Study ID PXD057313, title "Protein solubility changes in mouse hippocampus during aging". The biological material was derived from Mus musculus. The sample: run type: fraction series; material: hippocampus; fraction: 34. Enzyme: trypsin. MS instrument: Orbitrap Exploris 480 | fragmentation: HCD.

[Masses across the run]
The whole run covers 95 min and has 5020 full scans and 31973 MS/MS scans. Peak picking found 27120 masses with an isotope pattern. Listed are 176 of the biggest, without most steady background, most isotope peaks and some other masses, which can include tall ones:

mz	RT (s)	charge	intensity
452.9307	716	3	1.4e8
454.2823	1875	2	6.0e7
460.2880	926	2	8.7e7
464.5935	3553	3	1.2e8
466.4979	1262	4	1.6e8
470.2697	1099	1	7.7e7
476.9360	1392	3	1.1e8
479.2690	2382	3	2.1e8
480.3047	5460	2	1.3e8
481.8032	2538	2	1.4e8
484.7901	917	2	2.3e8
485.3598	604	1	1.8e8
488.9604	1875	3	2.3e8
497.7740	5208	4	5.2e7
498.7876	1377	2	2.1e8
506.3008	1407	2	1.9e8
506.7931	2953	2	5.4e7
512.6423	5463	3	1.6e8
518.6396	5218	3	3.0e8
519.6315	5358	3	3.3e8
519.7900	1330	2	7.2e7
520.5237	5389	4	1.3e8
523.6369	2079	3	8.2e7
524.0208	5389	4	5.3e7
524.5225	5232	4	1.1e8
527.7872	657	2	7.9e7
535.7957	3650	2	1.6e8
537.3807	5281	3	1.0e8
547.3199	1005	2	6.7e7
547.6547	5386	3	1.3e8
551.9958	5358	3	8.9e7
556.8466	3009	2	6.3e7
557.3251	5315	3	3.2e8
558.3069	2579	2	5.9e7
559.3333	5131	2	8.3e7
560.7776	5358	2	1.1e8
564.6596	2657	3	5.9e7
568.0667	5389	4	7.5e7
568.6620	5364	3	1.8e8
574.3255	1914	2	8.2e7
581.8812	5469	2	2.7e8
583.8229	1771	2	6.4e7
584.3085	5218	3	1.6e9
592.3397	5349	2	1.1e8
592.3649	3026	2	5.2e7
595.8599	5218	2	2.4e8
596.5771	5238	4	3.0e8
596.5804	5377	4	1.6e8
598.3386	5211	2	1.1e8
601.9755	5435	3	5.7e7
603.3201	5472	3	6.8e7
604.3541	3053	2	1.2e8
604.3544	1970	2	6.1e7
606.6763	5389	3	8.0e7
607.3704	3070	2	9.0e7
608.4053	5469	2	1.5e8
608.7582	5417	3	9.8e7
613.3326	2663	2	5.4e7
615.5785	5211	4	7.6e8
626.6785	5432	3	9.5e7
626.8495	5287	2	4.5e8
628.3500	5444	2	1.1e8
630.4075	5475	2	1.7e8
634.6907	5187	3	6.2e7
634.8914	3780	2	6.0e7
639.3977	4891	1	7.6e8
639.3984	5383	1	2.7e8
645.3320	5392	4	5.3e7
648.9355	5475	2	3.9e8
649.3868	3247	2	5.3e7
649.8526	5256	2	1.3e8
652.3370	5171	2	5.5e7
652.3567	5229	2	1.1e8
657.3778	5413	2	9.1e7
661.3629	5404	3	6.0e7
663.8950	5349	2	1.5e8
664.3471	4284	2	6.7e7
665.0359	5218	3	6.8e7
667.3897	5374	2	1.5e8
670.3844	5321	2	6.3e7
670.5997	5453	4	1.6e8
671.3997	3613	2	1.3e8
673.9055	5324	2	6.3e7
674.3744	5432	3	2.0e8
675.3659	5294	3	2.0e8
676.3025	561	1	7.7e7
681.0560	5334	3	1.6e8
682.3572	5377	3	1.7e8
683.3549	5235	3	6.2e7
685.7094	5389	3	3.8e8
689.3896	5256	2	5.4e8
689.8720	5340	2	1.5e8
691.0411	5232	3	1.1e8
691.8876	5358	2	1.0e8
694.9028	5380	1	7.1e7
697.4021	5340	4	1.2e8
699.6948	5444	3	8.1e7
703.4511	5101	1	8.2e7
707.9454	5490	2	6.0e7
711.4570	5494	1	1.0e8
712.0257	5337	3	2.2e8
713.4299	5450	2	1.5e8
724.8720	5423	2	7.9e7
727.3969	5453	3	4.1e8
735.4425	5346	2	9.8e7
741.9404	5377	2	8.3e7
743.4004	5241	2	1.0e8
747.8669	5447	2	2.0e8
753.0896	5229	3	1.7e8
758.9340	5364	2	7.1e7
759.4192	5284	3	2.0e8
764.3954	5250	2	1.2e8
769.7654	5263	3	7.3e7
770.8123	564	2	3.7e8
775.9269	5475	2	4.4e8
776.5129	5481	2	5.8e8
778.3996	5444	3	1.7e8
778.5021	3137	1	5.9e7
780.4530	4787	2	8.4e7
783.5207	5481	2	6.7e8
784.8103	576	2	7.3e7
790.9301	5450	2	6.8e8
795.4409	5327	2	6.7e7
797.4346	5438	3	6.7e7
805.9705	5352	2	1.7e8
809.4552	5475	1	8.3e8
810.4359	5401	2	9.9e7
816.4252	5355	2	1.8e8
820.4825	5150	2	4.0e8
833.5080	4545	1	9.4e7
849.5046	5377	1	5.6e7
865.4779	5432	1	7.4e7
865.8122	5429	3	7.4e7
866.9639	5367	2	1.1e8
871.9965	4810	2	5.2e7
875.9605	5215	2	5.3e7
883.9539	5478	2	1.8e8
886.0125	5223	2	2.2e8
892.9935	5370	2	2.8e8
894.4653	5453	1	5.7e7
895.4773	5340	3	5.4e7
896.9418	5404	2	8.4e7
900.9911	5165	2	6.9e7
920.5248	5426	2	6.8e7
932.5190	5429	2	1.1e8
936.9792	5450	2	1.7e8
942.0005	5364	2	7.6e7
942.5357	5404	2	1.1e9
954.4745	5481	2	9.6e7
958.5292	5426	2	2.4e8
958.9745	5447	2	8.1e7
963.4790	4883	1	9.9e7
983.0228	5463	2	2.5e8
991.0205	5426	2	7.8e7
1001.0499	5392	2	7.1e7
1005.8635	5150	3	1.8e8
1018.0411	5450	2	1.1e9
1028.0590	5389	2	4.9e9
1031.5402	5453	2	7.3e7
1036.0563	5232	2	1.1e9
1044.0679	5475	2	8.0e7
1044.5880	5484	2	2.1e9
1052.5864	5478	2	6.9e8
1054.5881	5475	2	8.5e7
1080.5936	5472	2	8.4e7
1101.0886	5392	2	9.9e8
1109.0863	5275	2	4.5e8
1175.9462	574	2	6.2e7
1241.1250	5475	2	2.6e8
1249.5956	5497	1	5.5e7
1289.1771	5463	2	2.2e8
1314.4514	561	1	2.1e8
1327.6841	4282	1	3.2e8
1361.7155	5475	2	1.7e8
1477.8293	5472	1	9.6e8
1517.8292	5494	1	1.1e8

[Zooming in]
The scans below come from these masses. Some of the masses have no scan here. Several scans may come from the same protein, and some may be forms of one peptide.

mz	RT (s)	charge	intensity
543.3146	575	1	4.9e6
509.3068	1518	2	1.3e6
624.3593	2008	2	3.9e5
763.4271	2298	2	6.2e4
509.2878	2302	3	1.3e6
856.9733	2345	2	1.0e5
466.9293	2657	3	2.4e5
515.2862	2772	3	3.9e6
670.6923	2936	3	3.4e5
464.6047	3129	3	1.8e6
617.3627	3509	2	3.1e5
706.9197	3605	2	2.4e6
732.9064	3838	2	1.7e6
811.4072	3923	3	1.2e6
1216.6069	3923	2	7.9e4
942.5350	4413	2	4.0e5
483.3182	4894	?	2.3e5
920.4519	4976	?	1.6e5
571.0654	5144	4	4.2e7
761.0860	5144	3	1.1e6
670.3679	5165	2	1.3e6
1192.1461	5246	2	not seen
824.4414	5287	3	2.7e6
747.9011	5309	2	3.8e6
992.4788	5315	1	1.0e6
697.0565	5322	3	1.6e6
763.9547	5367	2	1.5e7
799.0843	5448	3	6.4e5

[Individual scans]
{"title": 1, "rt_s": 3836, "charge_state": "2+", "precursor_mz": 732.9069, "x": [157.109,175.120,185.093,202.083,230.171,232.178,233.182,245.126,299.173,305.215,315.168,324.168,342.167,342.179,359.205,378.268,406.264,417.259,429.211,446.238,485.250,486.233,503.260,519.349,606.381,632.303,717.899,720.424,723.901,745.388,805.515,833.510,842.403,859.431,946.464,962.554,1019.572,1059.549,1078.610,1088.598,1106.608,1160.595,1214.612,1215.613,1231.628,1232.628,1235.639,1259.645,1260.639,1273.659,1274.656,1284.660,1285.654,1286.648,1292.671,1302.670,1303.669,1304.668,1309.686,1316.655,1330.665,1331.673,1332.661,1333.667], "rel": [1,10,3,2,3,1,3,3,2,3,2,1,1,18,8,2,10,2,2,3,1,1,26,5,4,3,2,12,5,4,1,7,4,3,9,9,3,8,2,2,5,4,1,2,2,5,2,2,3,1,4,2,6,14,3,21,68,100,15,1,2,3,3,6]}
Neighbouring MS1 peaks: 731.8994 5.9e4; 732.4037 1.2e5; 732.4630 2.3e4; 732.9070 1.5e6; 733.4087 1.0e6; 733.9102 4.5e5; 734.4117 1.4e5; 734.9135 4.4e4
Fragment matches: 157.109 is y1-H2O; 175.120 is y1; 245.126 is y2-NH3; 305.215 is cleaved tag; 315.168 is internal ISN; 342.179 is y3-NH3; 359.205 is y3; 378.268 is a1; 406.264 is b1; 429.211 is y4-NH3; 446.238 is y4; 485.250 is y5-H2O; 486.233 is y5-NH3; 503.260 is y5; 519.349 is b2; 606.381 is b3; 632.303 is y6; 720.424 is b4; 723.901 is precursor-H2O++; 745.388 is y7; 805.515 is a5; 833.510 is b5; 842.403 is y8-NH3; 859.431 is y8; 946.464 is y9; 962.554 is b6; 1019.572 is b7; 1059.549 is y10; 1078.610 is a8; 1088.598 is b8-H2O; 1106.608 is b8; 1273.659 is b10-NH3
Matches:
  (tmtpro)-TISNLEGSPSR | 99%

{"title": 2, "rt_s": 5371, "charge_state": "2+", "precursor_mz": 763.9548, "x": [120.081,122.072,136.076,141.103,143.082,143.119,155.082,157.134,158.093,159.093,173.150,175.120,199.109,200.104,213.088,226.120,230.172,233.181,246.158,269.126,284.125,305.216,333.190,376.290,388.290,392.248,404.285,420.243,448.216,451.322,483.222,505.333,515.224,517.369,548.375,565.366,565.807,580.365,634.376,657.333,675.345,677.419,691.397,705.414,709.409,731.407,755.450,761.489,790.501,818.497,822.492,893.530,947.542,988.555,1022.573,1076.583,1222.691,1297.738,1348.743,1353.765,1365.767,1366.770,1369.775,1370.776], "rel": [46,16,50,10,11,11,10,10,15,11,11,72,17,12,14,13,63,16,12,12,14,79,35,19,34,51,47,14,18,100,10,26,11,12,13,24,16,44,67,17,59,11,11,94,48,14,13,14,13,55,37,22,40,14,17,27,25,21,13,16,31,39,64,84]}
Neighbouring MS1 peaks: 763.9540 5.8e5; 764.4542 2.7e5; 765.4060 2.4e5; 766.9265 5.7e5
Fragment matches: 305.216 is cleaved tag; 392.248 is b1; 451.322 is y1; 505.333 is b2; 580.365 is y2; 634.376 is b3; 677.419 is a4; 691.397 is y3-H2O; 705.414 is b4; 709.409 is y3; 790.501 is a5; 818.497 is b5; 822.492 is y4; 893.530 is y5; 947.542 is b6; 1022.573 is y6; 1076.583 is b7
Matches:
  (tmtpro)-SLEAIEEK(tmtpro) | 99%

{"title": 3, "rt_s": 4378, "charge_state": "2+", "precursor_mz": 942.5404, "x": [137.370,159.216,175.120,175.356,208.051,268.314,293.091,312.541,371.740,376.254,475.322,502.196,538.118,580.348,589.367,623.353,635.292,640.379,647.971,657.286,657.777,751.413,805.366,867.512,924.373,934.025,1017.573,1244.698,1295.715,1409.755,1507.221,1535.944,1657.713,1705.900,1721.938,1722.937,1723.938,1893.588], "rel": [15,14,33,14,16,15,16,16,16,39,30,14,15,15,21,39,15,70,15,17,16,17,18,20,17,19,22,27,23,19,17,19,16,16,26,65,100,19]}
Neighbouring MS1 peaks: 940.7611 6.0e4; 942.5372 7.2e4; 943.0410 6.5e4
Fragment matches: 175.120 is y1; 376.254 is b1; 475.322 is b2; 589.367 is b3; 623.353 is y6-NH3; 640.379 is y6; 751.413 is y7-NH3; 867.512 is y8; 934.025 is precursor-NH3++; 1017.573 is b7; 1244.698 is b9; 1295.715 is y12; 1409.755 is y13
Matches:
  (tmtpro)-AVNQQTAVQPPATVR | 90%

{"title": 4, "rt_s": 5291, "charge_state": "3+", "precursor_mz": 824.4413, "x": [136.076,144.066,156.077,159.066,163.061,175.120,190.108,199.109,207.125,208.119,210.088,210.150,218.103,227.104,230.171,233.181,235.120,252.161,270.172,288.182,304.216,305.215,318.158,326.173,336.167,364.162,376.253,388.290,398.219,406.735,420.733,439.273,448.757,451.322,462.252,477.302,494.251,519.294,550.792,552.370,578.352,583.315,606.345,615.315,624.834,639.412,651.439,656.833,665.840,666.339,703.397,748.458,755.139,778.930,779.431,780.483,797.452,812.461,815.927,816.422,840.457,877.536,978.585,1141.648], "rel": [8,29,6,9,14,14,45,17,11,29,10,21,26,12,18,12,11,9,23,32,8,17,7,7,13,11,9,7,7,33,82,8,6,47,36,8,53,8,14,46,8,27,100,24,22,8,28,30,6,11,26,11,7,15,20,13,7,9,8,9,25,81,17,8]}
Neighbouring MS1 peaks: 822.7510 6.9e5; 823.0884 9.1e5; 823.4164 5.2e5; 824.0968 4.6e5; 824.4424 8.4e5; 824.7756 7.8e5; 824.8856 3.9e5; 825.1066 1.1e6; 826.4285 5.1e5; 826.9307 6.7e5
Fragment matches: 136.076 is imm Y; 199.109 is internal TP; 207.125 is internal PH-CO; 227.104 is internal EP; 235.120 is internal PH; 305.215 is cleaved tag; 326.173 is internal PEV; 364.162 is internal EPH; 376.253 is b1; 420.733 is b5++; 439.273 is y5++; 451.322 is y1; 477.302 is b2; 494.251 is b6++; 550.792 is b7++; 552.370 is y2; 578.352 is a3; 606.345 is b3; 615.315 is b8++; 651.439 is y3; 656.833 is b9-H2O++; 665.840 is b9++; 703.397 is b4; 780.483 is y4; 812.461 is a5; 840.457 is b5; 877.536 is y5; 978.585 is y6; 1141.648 is y7
Matches:
  (tmtpro)-ATEPHM(ox)LETYTPEVTK(tmtpro) | 99%

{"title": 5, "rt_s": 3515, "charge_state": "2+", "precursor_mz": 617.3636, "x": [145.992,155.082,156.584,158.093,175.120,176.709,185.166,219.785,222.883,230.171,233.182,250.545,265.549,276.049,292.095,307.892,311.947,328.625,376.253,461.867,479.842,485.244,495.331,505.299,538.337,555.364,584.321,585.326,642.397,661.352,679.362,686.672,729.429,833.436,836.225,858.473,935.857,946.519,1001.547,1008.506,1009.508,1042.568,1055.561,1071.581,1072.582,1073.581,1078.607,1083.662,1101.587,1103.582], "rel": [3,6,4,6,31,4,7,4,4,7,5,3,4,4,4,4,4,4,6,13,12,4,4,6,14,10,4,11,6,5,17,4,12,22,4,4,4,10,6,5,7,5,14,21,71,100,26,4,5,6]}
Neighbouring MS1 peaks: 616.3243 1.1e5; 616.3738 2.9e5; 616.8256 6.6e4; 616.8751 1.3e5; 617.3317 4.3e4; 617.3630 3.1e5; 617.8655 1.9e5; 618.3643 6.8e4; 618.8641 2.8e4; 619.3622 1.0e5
Fragment matches: 158.093 is y1-NH3; 175.120 is y1; 376.253 is b1; 505.299 is b2; 538.337 is y5-NH3; 555.364 is y5; 642.397 is y6; 661.352 is b4-H2O; 679.362 is b4; 729.429 is y7; 833.436 is b6; 858.473 is y8; 946.519 is b7
Matches:
  (tmtpro)-AESSPGLLR | 99%

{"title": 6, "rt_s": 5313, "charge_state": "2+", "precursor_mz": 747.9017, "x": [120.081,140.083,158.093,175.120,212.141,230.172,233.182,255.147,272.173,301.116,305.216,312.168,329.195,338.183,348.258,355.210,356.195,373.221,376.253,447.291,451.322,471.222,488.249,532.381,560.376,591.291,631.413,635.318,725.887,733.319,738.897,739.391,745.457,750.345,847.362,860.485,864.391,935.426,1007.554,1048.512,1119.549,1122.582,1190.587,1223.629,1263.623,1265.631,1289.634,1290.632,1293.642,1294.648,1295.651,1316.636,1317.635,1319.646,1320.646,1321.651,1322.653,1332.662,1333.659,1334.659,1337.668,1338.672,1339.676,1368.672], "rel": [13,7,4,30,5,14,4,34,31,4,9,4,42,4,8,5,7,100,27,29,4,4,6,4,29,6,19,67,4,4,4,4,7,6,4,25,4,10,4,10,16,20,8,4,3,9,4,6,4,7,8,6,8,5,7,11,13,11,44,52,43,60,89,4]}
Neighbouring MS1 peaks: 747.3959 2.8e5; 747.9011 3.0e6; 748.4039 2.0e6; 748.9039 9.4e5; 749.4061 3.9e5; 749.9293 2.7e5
Fragment matches: 120.081 is imm F; 158.093 is y1-NH3; 175.120 is y1; 255.147 is y2-NH3; 272.173 is y2; 301.116 is internal AND; 305.216 is cleaved tag; 348.258 is a1; 355.210 is y3-H2O; 356.195 is y3-NH3; 373.221 is y3; 376.253 is b1; 447.291 is b2; 471.222 is y4-NH3; 488.249 is y4; 532.381 is a3; 560.376 is b3; 631.413 is b4; 635.318 is y5; 733.319 is y6-NH3; 738.897 is precursor-H2O++; 739.391 is precursor-NH3++; 745.457 is b5; 750.345 is y6; 847.362 is y7-NH3; 860.485 is b6; 864.391 is y7; 935.426 is y8; 1007.554 is b7; 1048.512 is y9; 1119.549 is y10; 1122.582 is b8; 1223.629 is b9
Matches:
  (tmtpro)-AALANDFDTPR | 99%

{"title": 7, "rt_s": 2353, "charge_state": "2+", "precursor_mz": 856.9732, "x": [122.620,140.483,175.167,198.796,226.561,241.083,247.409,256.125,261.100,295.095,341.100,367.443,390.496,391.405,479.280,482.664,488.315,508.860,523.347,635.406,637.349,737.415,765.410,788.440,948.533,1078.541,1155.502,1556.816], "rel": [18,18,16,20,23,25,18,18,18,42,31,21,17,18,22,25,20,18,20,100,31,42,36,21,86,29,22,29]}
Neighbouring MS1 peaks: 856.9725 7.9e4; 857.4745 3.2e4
Fragment matches: 479.280 is b2; 635.406 is y3; 637.349 is b4; 737.415 is a5; 765.410 is b5; 948.533 is y6; 1078.541 is b8
Matches:
  (tmtpro)-SSASQPSEPSK(tmtpro) | 90%

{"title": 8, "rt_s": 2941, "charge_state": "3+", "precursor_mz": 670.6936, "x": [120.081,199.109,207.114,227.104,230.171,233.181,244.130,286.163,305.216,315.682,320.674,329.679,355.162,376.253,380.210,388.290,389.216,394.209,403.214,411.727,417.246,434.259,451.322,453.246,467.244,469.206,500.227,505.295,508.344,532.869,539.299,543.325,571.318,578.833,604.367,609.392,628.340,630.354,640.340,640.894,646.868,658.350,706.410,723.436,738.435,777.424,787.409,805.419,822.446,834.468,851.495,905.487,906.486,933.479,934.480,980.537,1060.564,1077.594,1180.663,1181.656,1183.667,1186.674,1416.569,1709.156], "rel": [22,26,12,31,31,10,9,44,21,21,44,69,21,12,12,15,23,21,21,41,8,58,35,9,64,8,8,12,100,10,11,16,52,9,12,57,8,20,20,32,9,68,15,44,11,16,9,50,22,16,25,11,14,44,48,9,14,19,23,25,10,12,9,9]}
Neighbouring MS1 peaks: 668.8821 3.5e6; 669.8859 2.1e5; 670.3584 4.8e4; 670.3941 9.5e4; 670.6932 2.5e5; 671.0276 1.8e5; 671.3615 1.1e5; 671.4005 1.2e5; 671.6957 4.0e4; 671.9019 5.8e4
Fragment matches: 120.081 is imm F; 199.109 is internal PE-CO; 227.104 is internal PE; 286.163 is b2++; 305.216 is cleaved tag; 320.674 is b3-H2O++; 329.679 is b3++; 355.162 is internal QPE; 394.209 is b4-H2O++; 403.214 is b4++; 417.246 is y5-H2O++; 434.259 is b1; 451.322 is y1; 467.244 is b5++; 469.206 is internal PEQN; 500.227 is internal HSFQ; 508.344 is y2; 539.299 is y7++; 543.325 is a2; 571.318 is b2; 609.392 is y3; 630.354 is a3; 640.340 is b3-H2O; 658.350 is b3; 706.410 is y4-NH3; 723.436 is y4; 777.424 is a4; 787.409 is b4-H2O; 805.419 is b4; 834.468 is y5-NH3; 851.495 is y5; 905.487 is a5; 933.479 is b5; 934.480 is b5 isotope; 980.537 is y6; 1060.564 is y7-NH3; 1077.594 is y7
Matches:
  (tmtpro)-EHSFQPEQNTGK(tmtpro) | 99%

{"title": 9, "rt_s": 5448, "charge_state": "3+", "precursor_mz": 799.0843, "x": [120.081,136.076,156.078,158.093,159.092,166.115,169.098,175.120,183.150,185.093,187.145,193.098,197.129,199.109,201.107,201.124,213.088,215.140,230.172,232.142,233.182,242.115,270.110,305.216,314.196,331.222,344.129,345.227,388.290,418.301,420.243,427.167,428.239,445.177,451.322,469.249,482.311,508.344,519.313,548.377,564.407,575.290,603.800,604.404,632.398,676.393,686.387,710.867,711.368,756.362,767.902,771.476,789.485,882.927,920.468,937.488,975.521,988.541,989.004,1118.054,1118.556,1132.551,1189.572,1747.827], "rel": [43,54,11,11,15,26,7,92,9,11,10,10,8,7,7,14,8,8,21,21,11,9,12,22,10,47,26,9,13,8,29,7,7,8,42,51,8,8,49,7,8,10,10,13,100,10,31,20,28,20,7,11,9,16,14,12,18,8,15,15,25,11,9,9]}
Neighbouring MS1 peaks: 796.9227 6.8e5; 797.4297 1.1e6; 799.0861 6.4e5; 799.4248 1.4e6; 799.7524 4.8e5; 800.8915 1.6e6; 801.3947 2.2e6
Fragment matches: 136.076 is imm Y; 158.093 is y1-NH3; 166.115 is y2++; 175.120 is y1; 185.093 is internal PD-CO; 187.145 is internal TL-CO; 197.129 is internal TL-H2O; 201.124 is internal TV; 213.088 is internal PD; 215.140 is internal TL; 270.110 is internal GPD; 305.216 is cleaved tag; 314.196 is y2-NH3; 331.222 is y2; 344.129 is internal PMD; 420.243 is b1; 428.239 is y3-H2O; 445.177 is internal PMDT; 469.249 is y8++; 519.313 is b2; 575.290 is y10++; 603.800 is y11++; 604.404 is a3; 632.398 is b3; 710.867 is y13++; 711.368 is y13++ isotope; 920.468 is y8-NH3; 937.488 is y8; 975.521 is b6; 1132.551 is y10-NH3; 1189.572 is y11-NH3
Matches:
  (tmtpro)-DVIPMDTLGPDGYATVDRR | 99%

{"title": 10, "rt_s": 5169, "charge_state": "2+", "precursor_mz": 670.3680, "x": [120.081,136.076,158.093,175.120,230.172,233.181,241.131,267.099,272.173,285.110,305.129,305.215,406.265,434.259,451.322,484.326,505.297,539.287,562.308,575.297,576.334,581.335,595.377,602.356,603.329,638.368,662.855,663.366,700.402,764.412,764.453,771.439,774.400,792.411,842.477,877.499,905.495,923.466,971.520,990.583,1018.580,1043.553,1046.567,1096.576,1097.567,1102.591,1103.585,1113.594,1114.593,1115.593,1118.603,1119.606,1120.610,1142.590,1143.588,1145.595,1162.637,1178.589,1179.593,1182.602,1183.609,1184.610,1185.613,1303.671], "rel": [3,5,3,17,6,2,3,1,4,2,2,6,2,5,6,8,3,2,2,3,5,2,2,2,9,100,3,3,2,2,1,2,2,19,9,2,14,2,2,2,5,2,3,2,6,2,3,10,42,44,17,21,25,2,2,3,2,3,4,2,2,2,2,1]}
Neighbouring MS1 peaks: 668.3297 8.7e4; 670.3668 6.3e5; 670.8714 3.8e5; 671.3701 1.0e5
Fragment matches: 158.093 is y1-NH3; 175.120 is y1; 305.129 is y2-NH3; 305.215 is cleaved tag; 406.265 is a1; 434.259 is b1; 484.326 is y4-CH4SO; 505.297 is b2; 576.334 is b3; 638.368 is precursor-CH4SO++; 663.366 is b4; 700.402 is y6-CH4SO; 764.412 is a5; 771.439 is y7-CH4SO; 774.400 is b5-H2O; 792.411 is b5; 842.477 is y8-CH4SO; 877.499 is a6; 905.495 is b6; 990.583 is a7; 1018.580 is b7
Matches:
  (tmtpro)-EAASELLM(ox)R | 99%

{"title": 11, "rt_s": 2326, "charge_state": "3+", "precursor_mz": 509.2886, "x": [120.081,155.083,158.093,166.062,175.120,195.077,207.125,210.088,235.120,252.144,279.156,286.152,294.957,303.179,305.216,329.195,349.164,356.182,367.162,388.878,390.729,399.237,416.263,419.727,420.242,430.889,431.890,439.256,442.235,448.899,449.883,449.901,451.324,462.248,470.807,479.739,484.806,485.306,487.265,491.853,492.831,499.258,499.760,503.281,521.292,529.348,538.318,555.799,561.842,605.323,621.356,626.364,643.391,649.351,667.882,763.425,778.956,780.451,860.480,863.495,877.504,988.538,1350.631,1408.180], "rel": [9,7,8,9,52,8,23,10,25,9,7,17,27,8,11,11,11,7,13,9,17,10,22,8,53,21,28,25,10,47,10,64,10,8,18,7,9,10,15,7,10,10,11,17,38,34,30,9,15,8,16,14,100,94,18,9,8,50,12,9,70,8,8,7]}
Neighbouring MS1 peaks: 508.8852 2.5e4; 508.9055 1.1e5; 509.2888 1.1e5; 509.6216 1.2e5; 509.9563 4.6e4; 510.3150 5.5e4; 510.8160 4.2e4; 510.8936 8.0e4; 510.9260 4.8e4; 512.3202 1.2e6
Fragment matches: 158.093 is y1-NH3; 175.120 is y1; 207.125 is internal PH-CO; 235.120 is internal PH; 286.152 is y2-NH3; 303.179 is y2; 305.216 is cleaved tag; 349.164 is internal PHN; 390.729 is y6++; 399.237 is y3-NH3; 416.263 is y3; 420.242 is b1; 439.256 is y7++; 442.235 is b5++; 462.248 is internal PHNI; 499.258 is b6++; 499.760 is b6++ isotope; 503.281 is y8++; 521.292 is b2; 529.348 is y4; 555.799 is b7++; 621.356 is a3; 626.364 is y5-NH3; 643.391 is y5; 649.351 is b3; 763.425 is y6-NH3; 780.451 is y6; 860.480 is y7-NH3; 877.504 is y7; 988.538 is y8-NH3
Matches:
  (tmtpro)-DTQPHNILQR | 99%

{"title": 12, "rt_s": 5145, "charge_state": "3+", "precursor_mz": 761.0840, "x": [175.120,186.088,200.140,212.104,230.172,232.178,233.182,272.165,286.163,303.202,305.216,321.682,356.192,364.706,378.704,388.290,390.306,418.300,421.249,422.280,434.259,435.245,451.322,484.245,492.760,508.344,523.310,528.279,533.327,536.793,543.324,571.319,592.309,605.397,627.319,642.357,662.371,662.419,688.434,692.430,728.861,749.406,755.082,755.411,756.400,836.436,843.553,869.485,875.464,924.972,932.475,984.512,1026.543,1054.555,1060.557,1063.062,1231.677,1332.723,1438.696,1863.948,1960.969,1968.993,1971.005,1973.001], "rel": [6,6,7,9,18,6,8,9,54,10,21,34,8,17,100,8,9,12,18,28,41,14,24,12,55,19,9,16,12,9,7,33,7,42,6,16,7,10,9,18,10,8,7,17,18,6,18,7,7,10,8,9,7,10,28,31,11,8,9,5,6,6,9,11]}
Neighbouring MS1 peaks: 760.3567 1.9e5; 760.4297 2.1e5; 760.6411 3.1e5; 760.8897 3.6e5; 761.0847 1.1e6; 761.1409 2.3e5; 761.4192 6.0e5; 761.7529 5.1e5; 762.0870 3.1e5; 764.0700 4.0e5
Fragment matches: 305.216 is cleaved tag; 390.306 is a1; 418.300 is b1; 422.280 is y4++; 451.322 is y1; 523.310 is y6++; 533.327 is b2; 662.371 is b3; 749.406 is b4; 755.082 is precursor-H2O+++; 755.411 is precursor-NH3+++; 836.436 is b5; 843.553 is y4; 932.475 is y14++; 1231.677 is y8; 1332.723 is y9; 1438.696 is b11; 1863.948 is y14
Matches:
  (tmtpro)-IDESSLTGESDHVRK(tmtpro) | 99%

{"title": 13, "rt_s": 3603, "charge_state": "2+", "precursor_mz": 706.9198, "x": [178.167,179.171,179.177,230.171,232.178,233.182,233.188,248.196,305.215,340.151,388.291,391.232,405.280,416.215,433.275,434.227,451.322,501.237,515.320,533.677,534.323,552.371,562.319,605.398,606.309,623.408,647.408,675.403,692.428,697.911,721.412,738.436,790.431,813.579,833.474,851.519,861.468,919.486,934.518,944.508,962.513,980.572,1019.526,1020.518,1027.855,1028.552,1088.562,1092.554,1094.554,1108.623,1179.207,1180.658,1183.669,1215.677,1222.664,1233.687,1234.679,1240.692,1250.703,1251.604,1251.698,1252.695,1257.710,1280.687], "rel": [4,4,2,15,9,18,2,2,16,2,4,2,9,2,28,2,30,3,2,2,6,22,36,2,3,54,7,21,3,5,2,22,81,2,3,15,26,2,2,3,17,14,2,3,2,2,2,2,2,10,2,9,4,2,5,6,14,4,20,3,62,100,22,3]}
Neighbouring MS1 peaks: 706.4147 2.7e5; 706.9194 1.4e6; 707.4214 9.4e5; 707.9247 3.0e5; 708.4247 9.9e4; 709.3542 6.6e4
Fragment matches: 305.215 is cleaved tag; 405.280 is a1; 433.275 is b1; 451.322 is y1; 534.323 is a2; 552.371 is y2; 562.319 is b2; 605.398 is y3-H2O; 623.408 is y3; 647.408 is a3; 675.403 is b3; 697.911 is precursor-H2O++; 721.412 is y4-NH3; 738.436 is y4; 790.431 is b4; 833.474 is a5; 851.519 is y5; 861.468 is b5; 934.518 is a6; 944.508 is b6-H2O; 962.513 is b6; 980.572 is y6
Matches:
  (tmtpro)-QELDATK(tmtpro) | 99%

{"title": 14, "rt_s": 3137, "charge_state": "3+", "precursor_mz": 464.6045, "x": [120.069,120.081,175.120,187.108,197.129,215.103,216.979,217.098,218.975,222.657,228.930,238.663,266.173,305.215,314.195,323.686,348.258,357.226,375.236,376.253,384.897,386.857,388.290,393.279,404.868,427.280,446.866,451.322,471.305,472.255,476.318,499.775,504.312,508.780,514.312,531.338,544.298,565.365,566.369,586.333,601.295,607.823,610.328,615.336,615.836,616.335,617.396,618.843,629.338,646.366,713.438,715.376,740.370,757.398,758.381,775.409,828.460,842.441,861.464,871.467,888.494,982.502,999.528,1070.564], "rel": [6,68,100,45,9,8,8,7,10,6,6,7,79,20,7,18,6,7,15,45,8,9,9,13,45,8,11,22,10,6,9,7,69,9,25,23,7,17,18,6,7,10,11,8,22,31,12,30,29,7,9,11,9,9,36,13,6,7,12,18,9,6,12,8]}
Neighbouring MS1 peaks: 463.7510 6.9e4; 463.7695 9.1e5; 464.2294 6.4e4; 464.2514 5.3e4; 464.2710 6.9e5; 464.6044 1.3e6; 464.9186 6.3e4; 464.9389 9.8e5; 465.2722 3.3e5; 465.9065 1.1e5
Fragment matches: 175.120 is y1; 222.657 is y3++; 266.173 is y4++; 305.215 is cleaved tag; 314.195 is y2-NH3; 323.686 is y5++; 348.258 is a1; 357.226 is internal SLR; 376.253 is b1; 427.280 is y3-NH3; 472.255 is internal DSLR; 476.318 is a2; 499.775 is y8-H2O++; 504.312 is b2; 508.780 is y8++; 514.312 is y4-NH3; 531.338 is y4; 617.396 is b3; 629.338 is y5-NH3; 646.366 is y5; 757.398 is y6-H2O; 758.381 is y6-NH3; 775.409 is y6; 861.464 is b5; 871.467 is y7-NH3; 888.494 is y7; 999.528 is y8-NH3
Matches:
  (tmtpro)-AQIEDSLRR | 99%

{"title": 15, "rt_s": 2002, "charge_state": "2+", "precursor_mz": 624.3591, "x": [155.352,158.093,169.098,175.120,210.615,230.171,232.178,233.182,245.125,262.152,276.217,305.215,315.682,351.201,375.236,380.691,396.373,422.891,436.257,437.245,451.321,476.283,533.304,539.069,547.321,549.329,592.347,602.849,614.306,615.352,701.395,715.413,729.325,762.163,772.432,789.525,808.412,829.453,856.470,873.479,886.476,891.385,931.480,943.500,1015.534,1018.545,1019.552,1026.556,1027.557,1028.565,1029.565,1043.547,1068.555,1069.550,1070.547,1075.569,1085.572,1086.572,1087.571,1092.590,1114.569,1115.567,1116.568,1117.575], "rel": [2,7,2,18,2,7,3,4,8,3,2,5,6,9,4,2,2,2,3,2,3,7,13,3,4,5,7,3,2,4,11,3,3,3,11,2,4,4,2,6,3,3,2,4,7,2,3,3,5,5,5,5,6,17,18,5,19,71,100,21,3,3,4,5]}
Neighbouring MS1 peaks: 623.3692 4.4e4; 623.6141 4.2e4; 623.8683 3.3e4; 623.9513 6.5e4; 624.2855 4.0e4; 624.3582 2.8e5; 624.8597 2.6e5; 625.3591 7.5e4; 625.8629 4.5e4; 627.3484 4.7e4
Fragment matches: 158.093 is y1-NH3; 175.120 is y1; 245.125 is y2-NH3; 262.152 is y2; 305.215 is cleaved tag; 375.236 is y3; 476.283 is b3; 533.304 is b4; 547.321 is y5; 615.352 is precursor-H2O++; 701.395 is b6; 715.413 is y7; 772.432 is b7; 829.453 is y9; 873.479 is b8; 886.476 is y10
Matches:
  (tmtpro)-GGGGPAATLSR | 99%

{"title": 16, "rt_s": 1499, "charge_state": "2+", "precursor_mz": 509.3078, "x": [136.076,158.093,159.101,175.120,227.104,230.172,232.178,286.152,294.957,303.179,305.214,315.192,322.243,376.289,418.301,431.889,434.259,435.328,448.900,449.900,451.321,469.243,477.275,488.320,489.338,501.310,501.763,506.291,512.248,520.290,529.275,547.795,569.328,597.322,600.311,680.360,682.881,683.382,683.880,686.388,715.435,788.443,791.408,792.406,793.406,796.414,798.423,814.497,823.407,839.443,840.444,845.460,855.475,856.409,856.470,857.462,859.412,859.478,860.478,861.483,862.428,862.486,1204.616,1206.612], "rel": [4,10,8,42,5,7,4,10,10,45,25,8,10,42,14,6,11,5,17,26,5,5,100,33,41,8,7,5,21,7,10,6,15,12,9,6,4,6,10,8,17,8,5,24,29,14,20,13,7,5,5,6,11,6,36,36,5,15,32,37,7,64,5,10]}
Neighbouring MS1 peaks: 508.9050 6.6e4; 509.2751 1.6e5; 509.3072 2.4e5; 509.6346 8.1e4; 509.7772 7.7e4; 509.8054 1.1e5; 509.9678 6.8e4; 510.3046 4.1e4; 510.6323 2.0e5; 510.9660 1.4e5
Fragment matches: 158.093 is y1-NH3; 175.120 is y1; 286.152 is y3-NH3; 303.179 is y3; 305.214 is cleaved tag; 418.301 is b1; 489.338 is b2; 512.248 is y5-NH3; 529.275 is y5; 600.311 is y6; 715.435 is b4
Matches:
  (tmtpro)-LAPEGAR | 65%
  (tmtpro)-LAEPGAR | 10%

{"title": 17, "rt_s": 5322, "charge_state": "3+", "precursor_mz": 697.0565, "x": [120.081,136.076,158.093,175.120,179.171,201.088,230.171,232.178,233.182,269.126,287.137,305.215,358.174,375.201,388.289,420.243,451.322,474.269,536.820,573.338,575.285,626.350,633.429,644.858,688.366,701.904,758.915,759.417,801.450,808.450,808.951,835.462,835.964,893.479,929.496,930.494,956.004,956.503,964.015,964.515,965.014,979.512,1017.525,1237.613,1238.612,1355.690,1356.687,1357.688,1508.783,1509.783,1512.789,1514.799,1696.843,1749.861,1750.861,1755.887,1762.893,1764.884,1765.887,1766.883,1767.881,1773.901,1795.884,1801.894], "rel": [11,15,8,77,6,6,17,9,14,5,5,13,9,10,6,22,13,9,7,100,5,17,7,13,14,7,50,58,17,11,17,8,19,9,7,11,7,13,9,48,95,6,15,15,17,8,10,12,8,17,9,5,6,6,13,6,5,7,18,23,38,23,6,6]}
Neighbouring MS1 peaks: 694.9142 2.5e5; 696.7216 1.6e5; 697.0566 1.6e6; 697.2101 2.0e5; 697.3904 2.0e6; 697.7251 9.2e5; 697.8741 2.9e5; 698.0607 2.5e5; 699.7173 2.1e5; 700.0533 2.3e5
Fragment matches: 136.076 is imm Y; 158.093 is y1-NH3; 175.120 is y1; 287.137 is y2-NH3; 305.215 is cleaved tag; 358.174 is y3-NH3; 375.201 is y3; 420.243 is b1; 474.269 is y4; 536.820 is b4++; 573.338 is y5; 644.858 is b6++; 688.366 is y6; 758.915 is b8++; 759.417 is b8++ isotope; 801.450 is y7; 808.450 is b9++; 808.951 is b9++ isotope; 835.462 is y12++; 930.494 is y8; 1017.525 is y9; 1237.613 is y11; 1238.612 is y11 isotope
Matches:
  (tmtpro)-DK(tmtpro)GYSELDVVAER | 99%

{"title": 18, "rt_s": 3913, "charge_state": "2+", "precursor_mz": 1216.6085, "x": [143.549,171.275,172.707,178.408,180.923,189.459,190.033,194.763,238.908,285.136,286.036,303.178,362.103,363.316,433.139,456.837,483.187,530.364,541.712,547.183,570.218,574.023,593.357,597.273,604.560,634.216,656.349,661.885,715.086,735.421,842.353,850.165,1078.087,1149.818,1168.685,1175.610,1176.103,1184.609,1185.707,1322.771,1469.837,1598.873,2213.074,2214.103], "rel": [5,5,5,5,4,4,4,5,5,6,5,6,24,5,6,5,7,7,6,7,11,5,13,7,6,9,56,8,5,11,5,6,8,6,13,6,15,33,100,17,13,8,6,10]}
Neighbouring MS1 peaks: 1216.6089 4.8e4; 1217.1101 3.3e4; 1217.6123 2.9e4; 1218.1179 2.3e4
Fragment matches: 285.136 is internal FH; 303.178 is y2; 362.103 is b3; 433.139 is b4; 483.187 is b5-CH4SO; 530.364 is internal PK(tmtpro); 547.183 is b5; 570.218 is b6-CH4SO; 634.216 is b6; 656.349 is y5; 735.421 is y9++; 1168.685 is y7-NH3; 1184.609 is precursor-CH4SO++; 1185.707 is y7; 1322.771 is y8; 1469.837 is y9; 1598.873 is y10
Matches:
  (ac)-GDM(ox)ANSSIEFHPK(tmtpro)PQQQR | 99%

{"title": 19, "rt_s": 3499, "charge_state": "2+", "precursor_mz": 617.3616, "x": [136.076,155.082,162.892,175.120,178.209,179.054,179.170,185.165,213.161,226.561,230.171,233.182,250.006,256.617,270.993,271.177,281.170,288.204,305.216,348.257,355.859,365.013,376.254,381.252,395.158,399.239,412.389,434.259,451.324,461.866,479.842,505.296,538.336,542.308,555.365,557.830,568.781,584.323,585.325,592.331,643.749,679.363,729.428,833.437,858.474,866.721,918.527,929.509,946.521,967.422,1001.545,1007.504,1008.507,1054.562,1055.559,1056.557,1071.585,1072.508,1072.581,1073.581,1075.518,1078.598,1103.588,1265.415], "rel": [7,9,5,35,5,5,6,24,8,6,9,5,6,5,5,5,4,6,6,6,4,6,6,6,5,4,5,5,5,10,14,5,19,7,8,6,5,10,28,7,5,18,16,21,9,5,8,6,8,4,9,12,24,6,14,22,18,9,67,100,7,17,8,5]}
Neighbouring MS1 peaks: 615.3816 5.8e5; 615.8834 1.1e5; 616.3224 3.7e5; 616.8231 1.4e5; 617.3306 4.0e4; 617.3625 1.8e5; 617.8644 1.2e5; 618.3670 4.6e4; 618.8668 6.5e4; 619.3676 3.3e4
The same precursor as scan 5 and at about the same time. Shared peaks include that scan's b2, b4, b6, b7, y1, y5, y7 and y8.
Fragment matches: 175.120 is y1; 271.177 is y2-NH3; 288.204 is y2; 305.216 is cleaved tag; 348.257 is a1; 376.254 is b1; 381.252 is internal PGLL; 505.296 is b2; 538.336 is y5-NH3; 555.365 is y5; 592.331 is b3; 679.363 is b4; 729.428 is y7; 833.437 is b6; 858.474 is y8; 918.527 is a7; 946.521 is b7
Matches:
  (tmtpro)-AESSPGLLR | 99%

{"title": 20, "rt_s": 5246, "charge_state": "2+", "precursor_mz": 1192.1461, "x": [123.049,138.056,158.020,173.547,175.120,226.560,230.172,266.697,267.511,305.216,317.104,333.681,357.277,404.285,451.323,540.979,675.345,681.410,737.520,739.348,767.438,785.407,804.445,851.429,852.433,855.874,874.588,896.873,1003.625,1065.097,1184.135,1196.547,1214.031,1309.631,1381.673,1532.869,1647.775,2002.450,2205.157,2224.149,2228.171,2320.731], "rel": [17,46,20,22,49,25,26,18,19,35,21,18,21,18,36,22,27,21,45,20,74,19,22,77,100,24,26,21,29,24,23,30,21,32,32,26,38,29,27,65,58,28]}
Fragment matches: 175.120 is y1; 305.216 is cleaved tag; 737.520 is b1; 851.429 is y7; 874.588 is b2; 1003.625 is b3; 1196.547 is y10; 1309.631 is y11; 1532.869 is b8
Matches:
  (tmtpro)-K(tmtpro)HEAIETDIAAYEER | 99%

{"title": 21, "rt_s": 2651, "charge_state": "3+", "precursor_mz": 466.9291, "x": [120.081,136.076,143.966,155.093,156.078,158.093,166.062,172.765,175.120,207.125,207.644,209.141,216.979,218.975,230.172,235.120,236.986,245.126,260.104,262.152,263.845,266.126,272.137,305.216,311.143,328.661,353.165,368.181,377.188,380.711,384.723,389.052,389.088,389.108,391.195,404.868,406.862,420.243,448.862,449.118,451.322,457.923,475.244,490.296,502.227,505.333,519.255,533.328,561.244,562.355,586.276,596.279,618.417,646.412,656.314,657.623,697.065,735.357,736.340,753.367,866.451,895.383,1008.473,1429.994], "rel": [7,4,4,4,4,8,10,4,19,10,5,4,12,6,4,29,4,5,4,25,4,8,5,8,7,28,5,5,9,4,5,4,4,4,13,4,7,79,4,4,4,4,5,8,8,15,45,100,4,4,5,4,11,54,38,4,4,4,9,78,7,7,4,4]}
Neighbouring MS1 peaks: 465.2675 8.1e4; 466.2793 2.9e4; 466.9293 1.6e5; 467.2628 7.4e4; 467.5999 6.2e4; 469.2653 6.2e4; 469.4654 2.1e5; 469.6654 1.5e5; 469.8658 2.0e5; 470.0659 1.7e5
Fragment matches: 158.093 is y1-NH3; 175.120 is y1; 207.125 is internal PH-CO; 235.120 is internal PH; 245.126 is y2-NH3; 262.152 is y2; 266.126 is internal HQ; 305.216 is cleaved tag; 328.661 is y5++; 368.181 is y6-H2O++; 377.188 is y6++; 391.195 is y3; 420.243 is b1; 502.227 is y4-NH3; 505.333 is a2; 519.255 is y4; 533.328 is b2; 618.417 is a3; 646.412 is b3; 656.314 is y5; 735.357 is y6-H2O; 736.340 is y6-NH3; 753.367 is y6; 866.451 is y7
Matches:
  (tmtpro)-DLLPHQESR | 99%

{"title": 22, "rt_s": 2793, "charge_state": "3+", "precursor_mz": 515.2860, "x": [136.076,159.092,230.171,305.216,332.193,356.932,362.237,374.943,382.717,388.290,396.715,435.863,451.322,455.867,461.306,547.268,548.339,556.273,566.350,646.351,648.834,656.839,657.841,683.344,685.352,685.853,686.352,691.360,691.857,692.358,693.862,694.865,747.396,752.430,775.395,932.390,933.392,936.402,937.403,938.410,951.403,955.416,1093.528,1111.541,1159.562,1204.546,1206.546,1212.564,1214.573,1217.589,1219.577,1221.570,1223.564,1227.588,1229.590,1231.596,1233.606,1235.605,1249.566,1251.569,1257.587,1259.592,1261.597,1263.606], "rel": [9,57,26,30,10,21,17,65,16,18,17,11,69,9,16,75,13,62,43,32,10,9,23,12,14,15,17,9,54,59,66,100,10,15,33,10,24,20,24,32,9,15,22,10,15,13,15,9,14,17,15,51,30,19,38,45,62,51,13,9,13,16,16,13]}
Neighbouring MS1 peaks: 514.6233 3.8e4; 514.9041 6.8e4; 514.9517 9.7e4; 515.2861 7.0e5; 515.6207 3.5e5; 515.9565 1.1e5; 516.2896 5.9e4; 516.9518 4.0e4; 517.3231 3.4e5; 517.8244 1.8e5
Fragment matches: 159.092 is imm W; 305.216 is cleaved tag; 332.193 is b3++; 396.715 is b4++; 451.322 is y1; 547.268 is b6++; 548.339 is y2-H2O; 566.350 is y2; 646.351 is b3-NH3; 752.430 is y3; 775.395 is b4-NH3; 1093.528 is b6
Matches:
  (tmtpro)-SRDEWDK(tmtpro) | 99%

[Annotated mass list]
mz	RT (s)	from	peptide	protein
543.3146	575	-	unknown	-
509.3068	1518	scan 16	(tmtpro)-LAPEGAR (uncertain)	-
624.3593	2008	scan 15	(tmtpro)-GGGGPAATLSR	Arvcf
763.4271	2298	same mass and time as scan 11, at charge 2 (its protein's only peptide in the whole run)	(tmtpro)-DTQPHNILQR	Nrip3 (rests on one peptide)
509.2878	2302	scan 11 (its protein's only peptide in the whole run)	(tmtpro)-DTQPHNILQR	Nrip3 (rests on one peptide)
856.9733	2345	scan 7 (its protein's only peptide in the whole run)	(tmtpro)-SSASQPSEPSK(tmtpro)	Ddhd1 (rests on one peptide)
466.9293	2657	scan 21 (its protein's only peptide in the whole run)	(tmtpro)-DLLPHQESR	Trip4 (rests on one peptide)
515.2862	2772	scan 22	(tmtpro)-SRDEWDK(tmtpro)	Ampd2
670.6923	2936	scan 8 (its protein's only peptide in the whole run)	(tmtpro)-EHSFQPEQNTGK(tmtpro)	Wdr18 (rests on one peptide)
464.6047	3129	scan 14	(tmtpro)-AQIEDSLRR	Ccdc124
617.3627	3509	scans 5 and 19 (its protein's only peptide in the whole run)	(tmtpro)-AESSPGLLR	Rai1 (rests on one peptide)
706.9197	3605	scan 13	(tmtpro)-QELDATK(tmtpro)	Erc2
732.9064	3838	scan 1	(tmtpro)-TISNLEGSPSR	Erc2
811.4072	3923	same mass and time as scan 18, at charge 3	(ac)-GDM(ox)ANSSIEFHPK(tmtpro)PQQQR	Atp2b3
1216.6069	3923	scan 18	(ac)-GDM(ox)ANSSIEFHPK(tmtpro)PQQQR	Atp2b3
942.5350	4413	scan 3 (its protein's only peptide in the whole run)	(tmtpro)-AVNQQTAVQPPATVR	Anpep (rests on one peptide)
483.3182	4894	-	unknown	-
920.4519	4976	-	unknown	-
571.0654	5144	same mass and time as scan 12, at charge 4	(tmtpro)-IDESSLTGESDHVRK(tmtpro)	Atp2b3
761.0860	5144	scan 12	(tmtpro)-IDESSLTGESDHVRK(tmtpro)	Atp2b3
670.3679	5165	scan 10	(tmtpro)-EAASELLM(ox)R	Sptbn1
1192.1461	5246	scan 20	(tmtpro)-K(tmtpro)HEAIETDIAAYEER	Sptbn1
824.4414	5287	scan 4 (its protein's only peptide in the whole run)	(tmtpro)-ATEPHM(ox)LETYTPEVTK(tmtpro)	Xpo7 (rests on one peptide)
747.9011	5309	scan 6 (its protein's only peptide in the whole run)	(tmtpro)-AALANDFDTPR	Cars2 (rests on one peptide)
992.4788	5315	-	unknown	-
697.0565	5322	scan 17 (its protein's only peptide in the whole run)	(tmtpro)-DK(tmtpro)GYSELDVVAER	Spata2 (rests on one peptide)
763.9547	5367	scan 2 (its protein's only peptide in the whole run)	(tmtpro)-SLEAIEEK(tmtpro)	Plcl1 (rests on one peptide)
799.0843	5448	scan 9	(tmtpro)-DVIPMDTLGPDGYATVDRR	Arvcf

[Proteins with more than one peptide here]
- Scans 1 and 13: 2 peptides of ERC protein 2 (Erc2, Q6PH08). These scans cover residues 7-17 and 814-820 of its 957 residues.
- Scans 9 and 15: 2 peptides of Splicing regulator ARVCF (Arvcf, P98203). These scans cover residues 172-182 and 889-907 of its 962 residues.
- Scans 10 and 20: 2 peptides of Spectrin beta chain, non-erythrocytic 1 (Sptbn1, Q62261). These scans cover residues 463-477 and 1262-1270 of its 2363 residues.
- Scans 12 and 18: 2 peptides of Calcium-transporting ATPase (Atp2b3, Q0VF55). These scans cover residues 2-19 and 239-253 of its 1220 residues.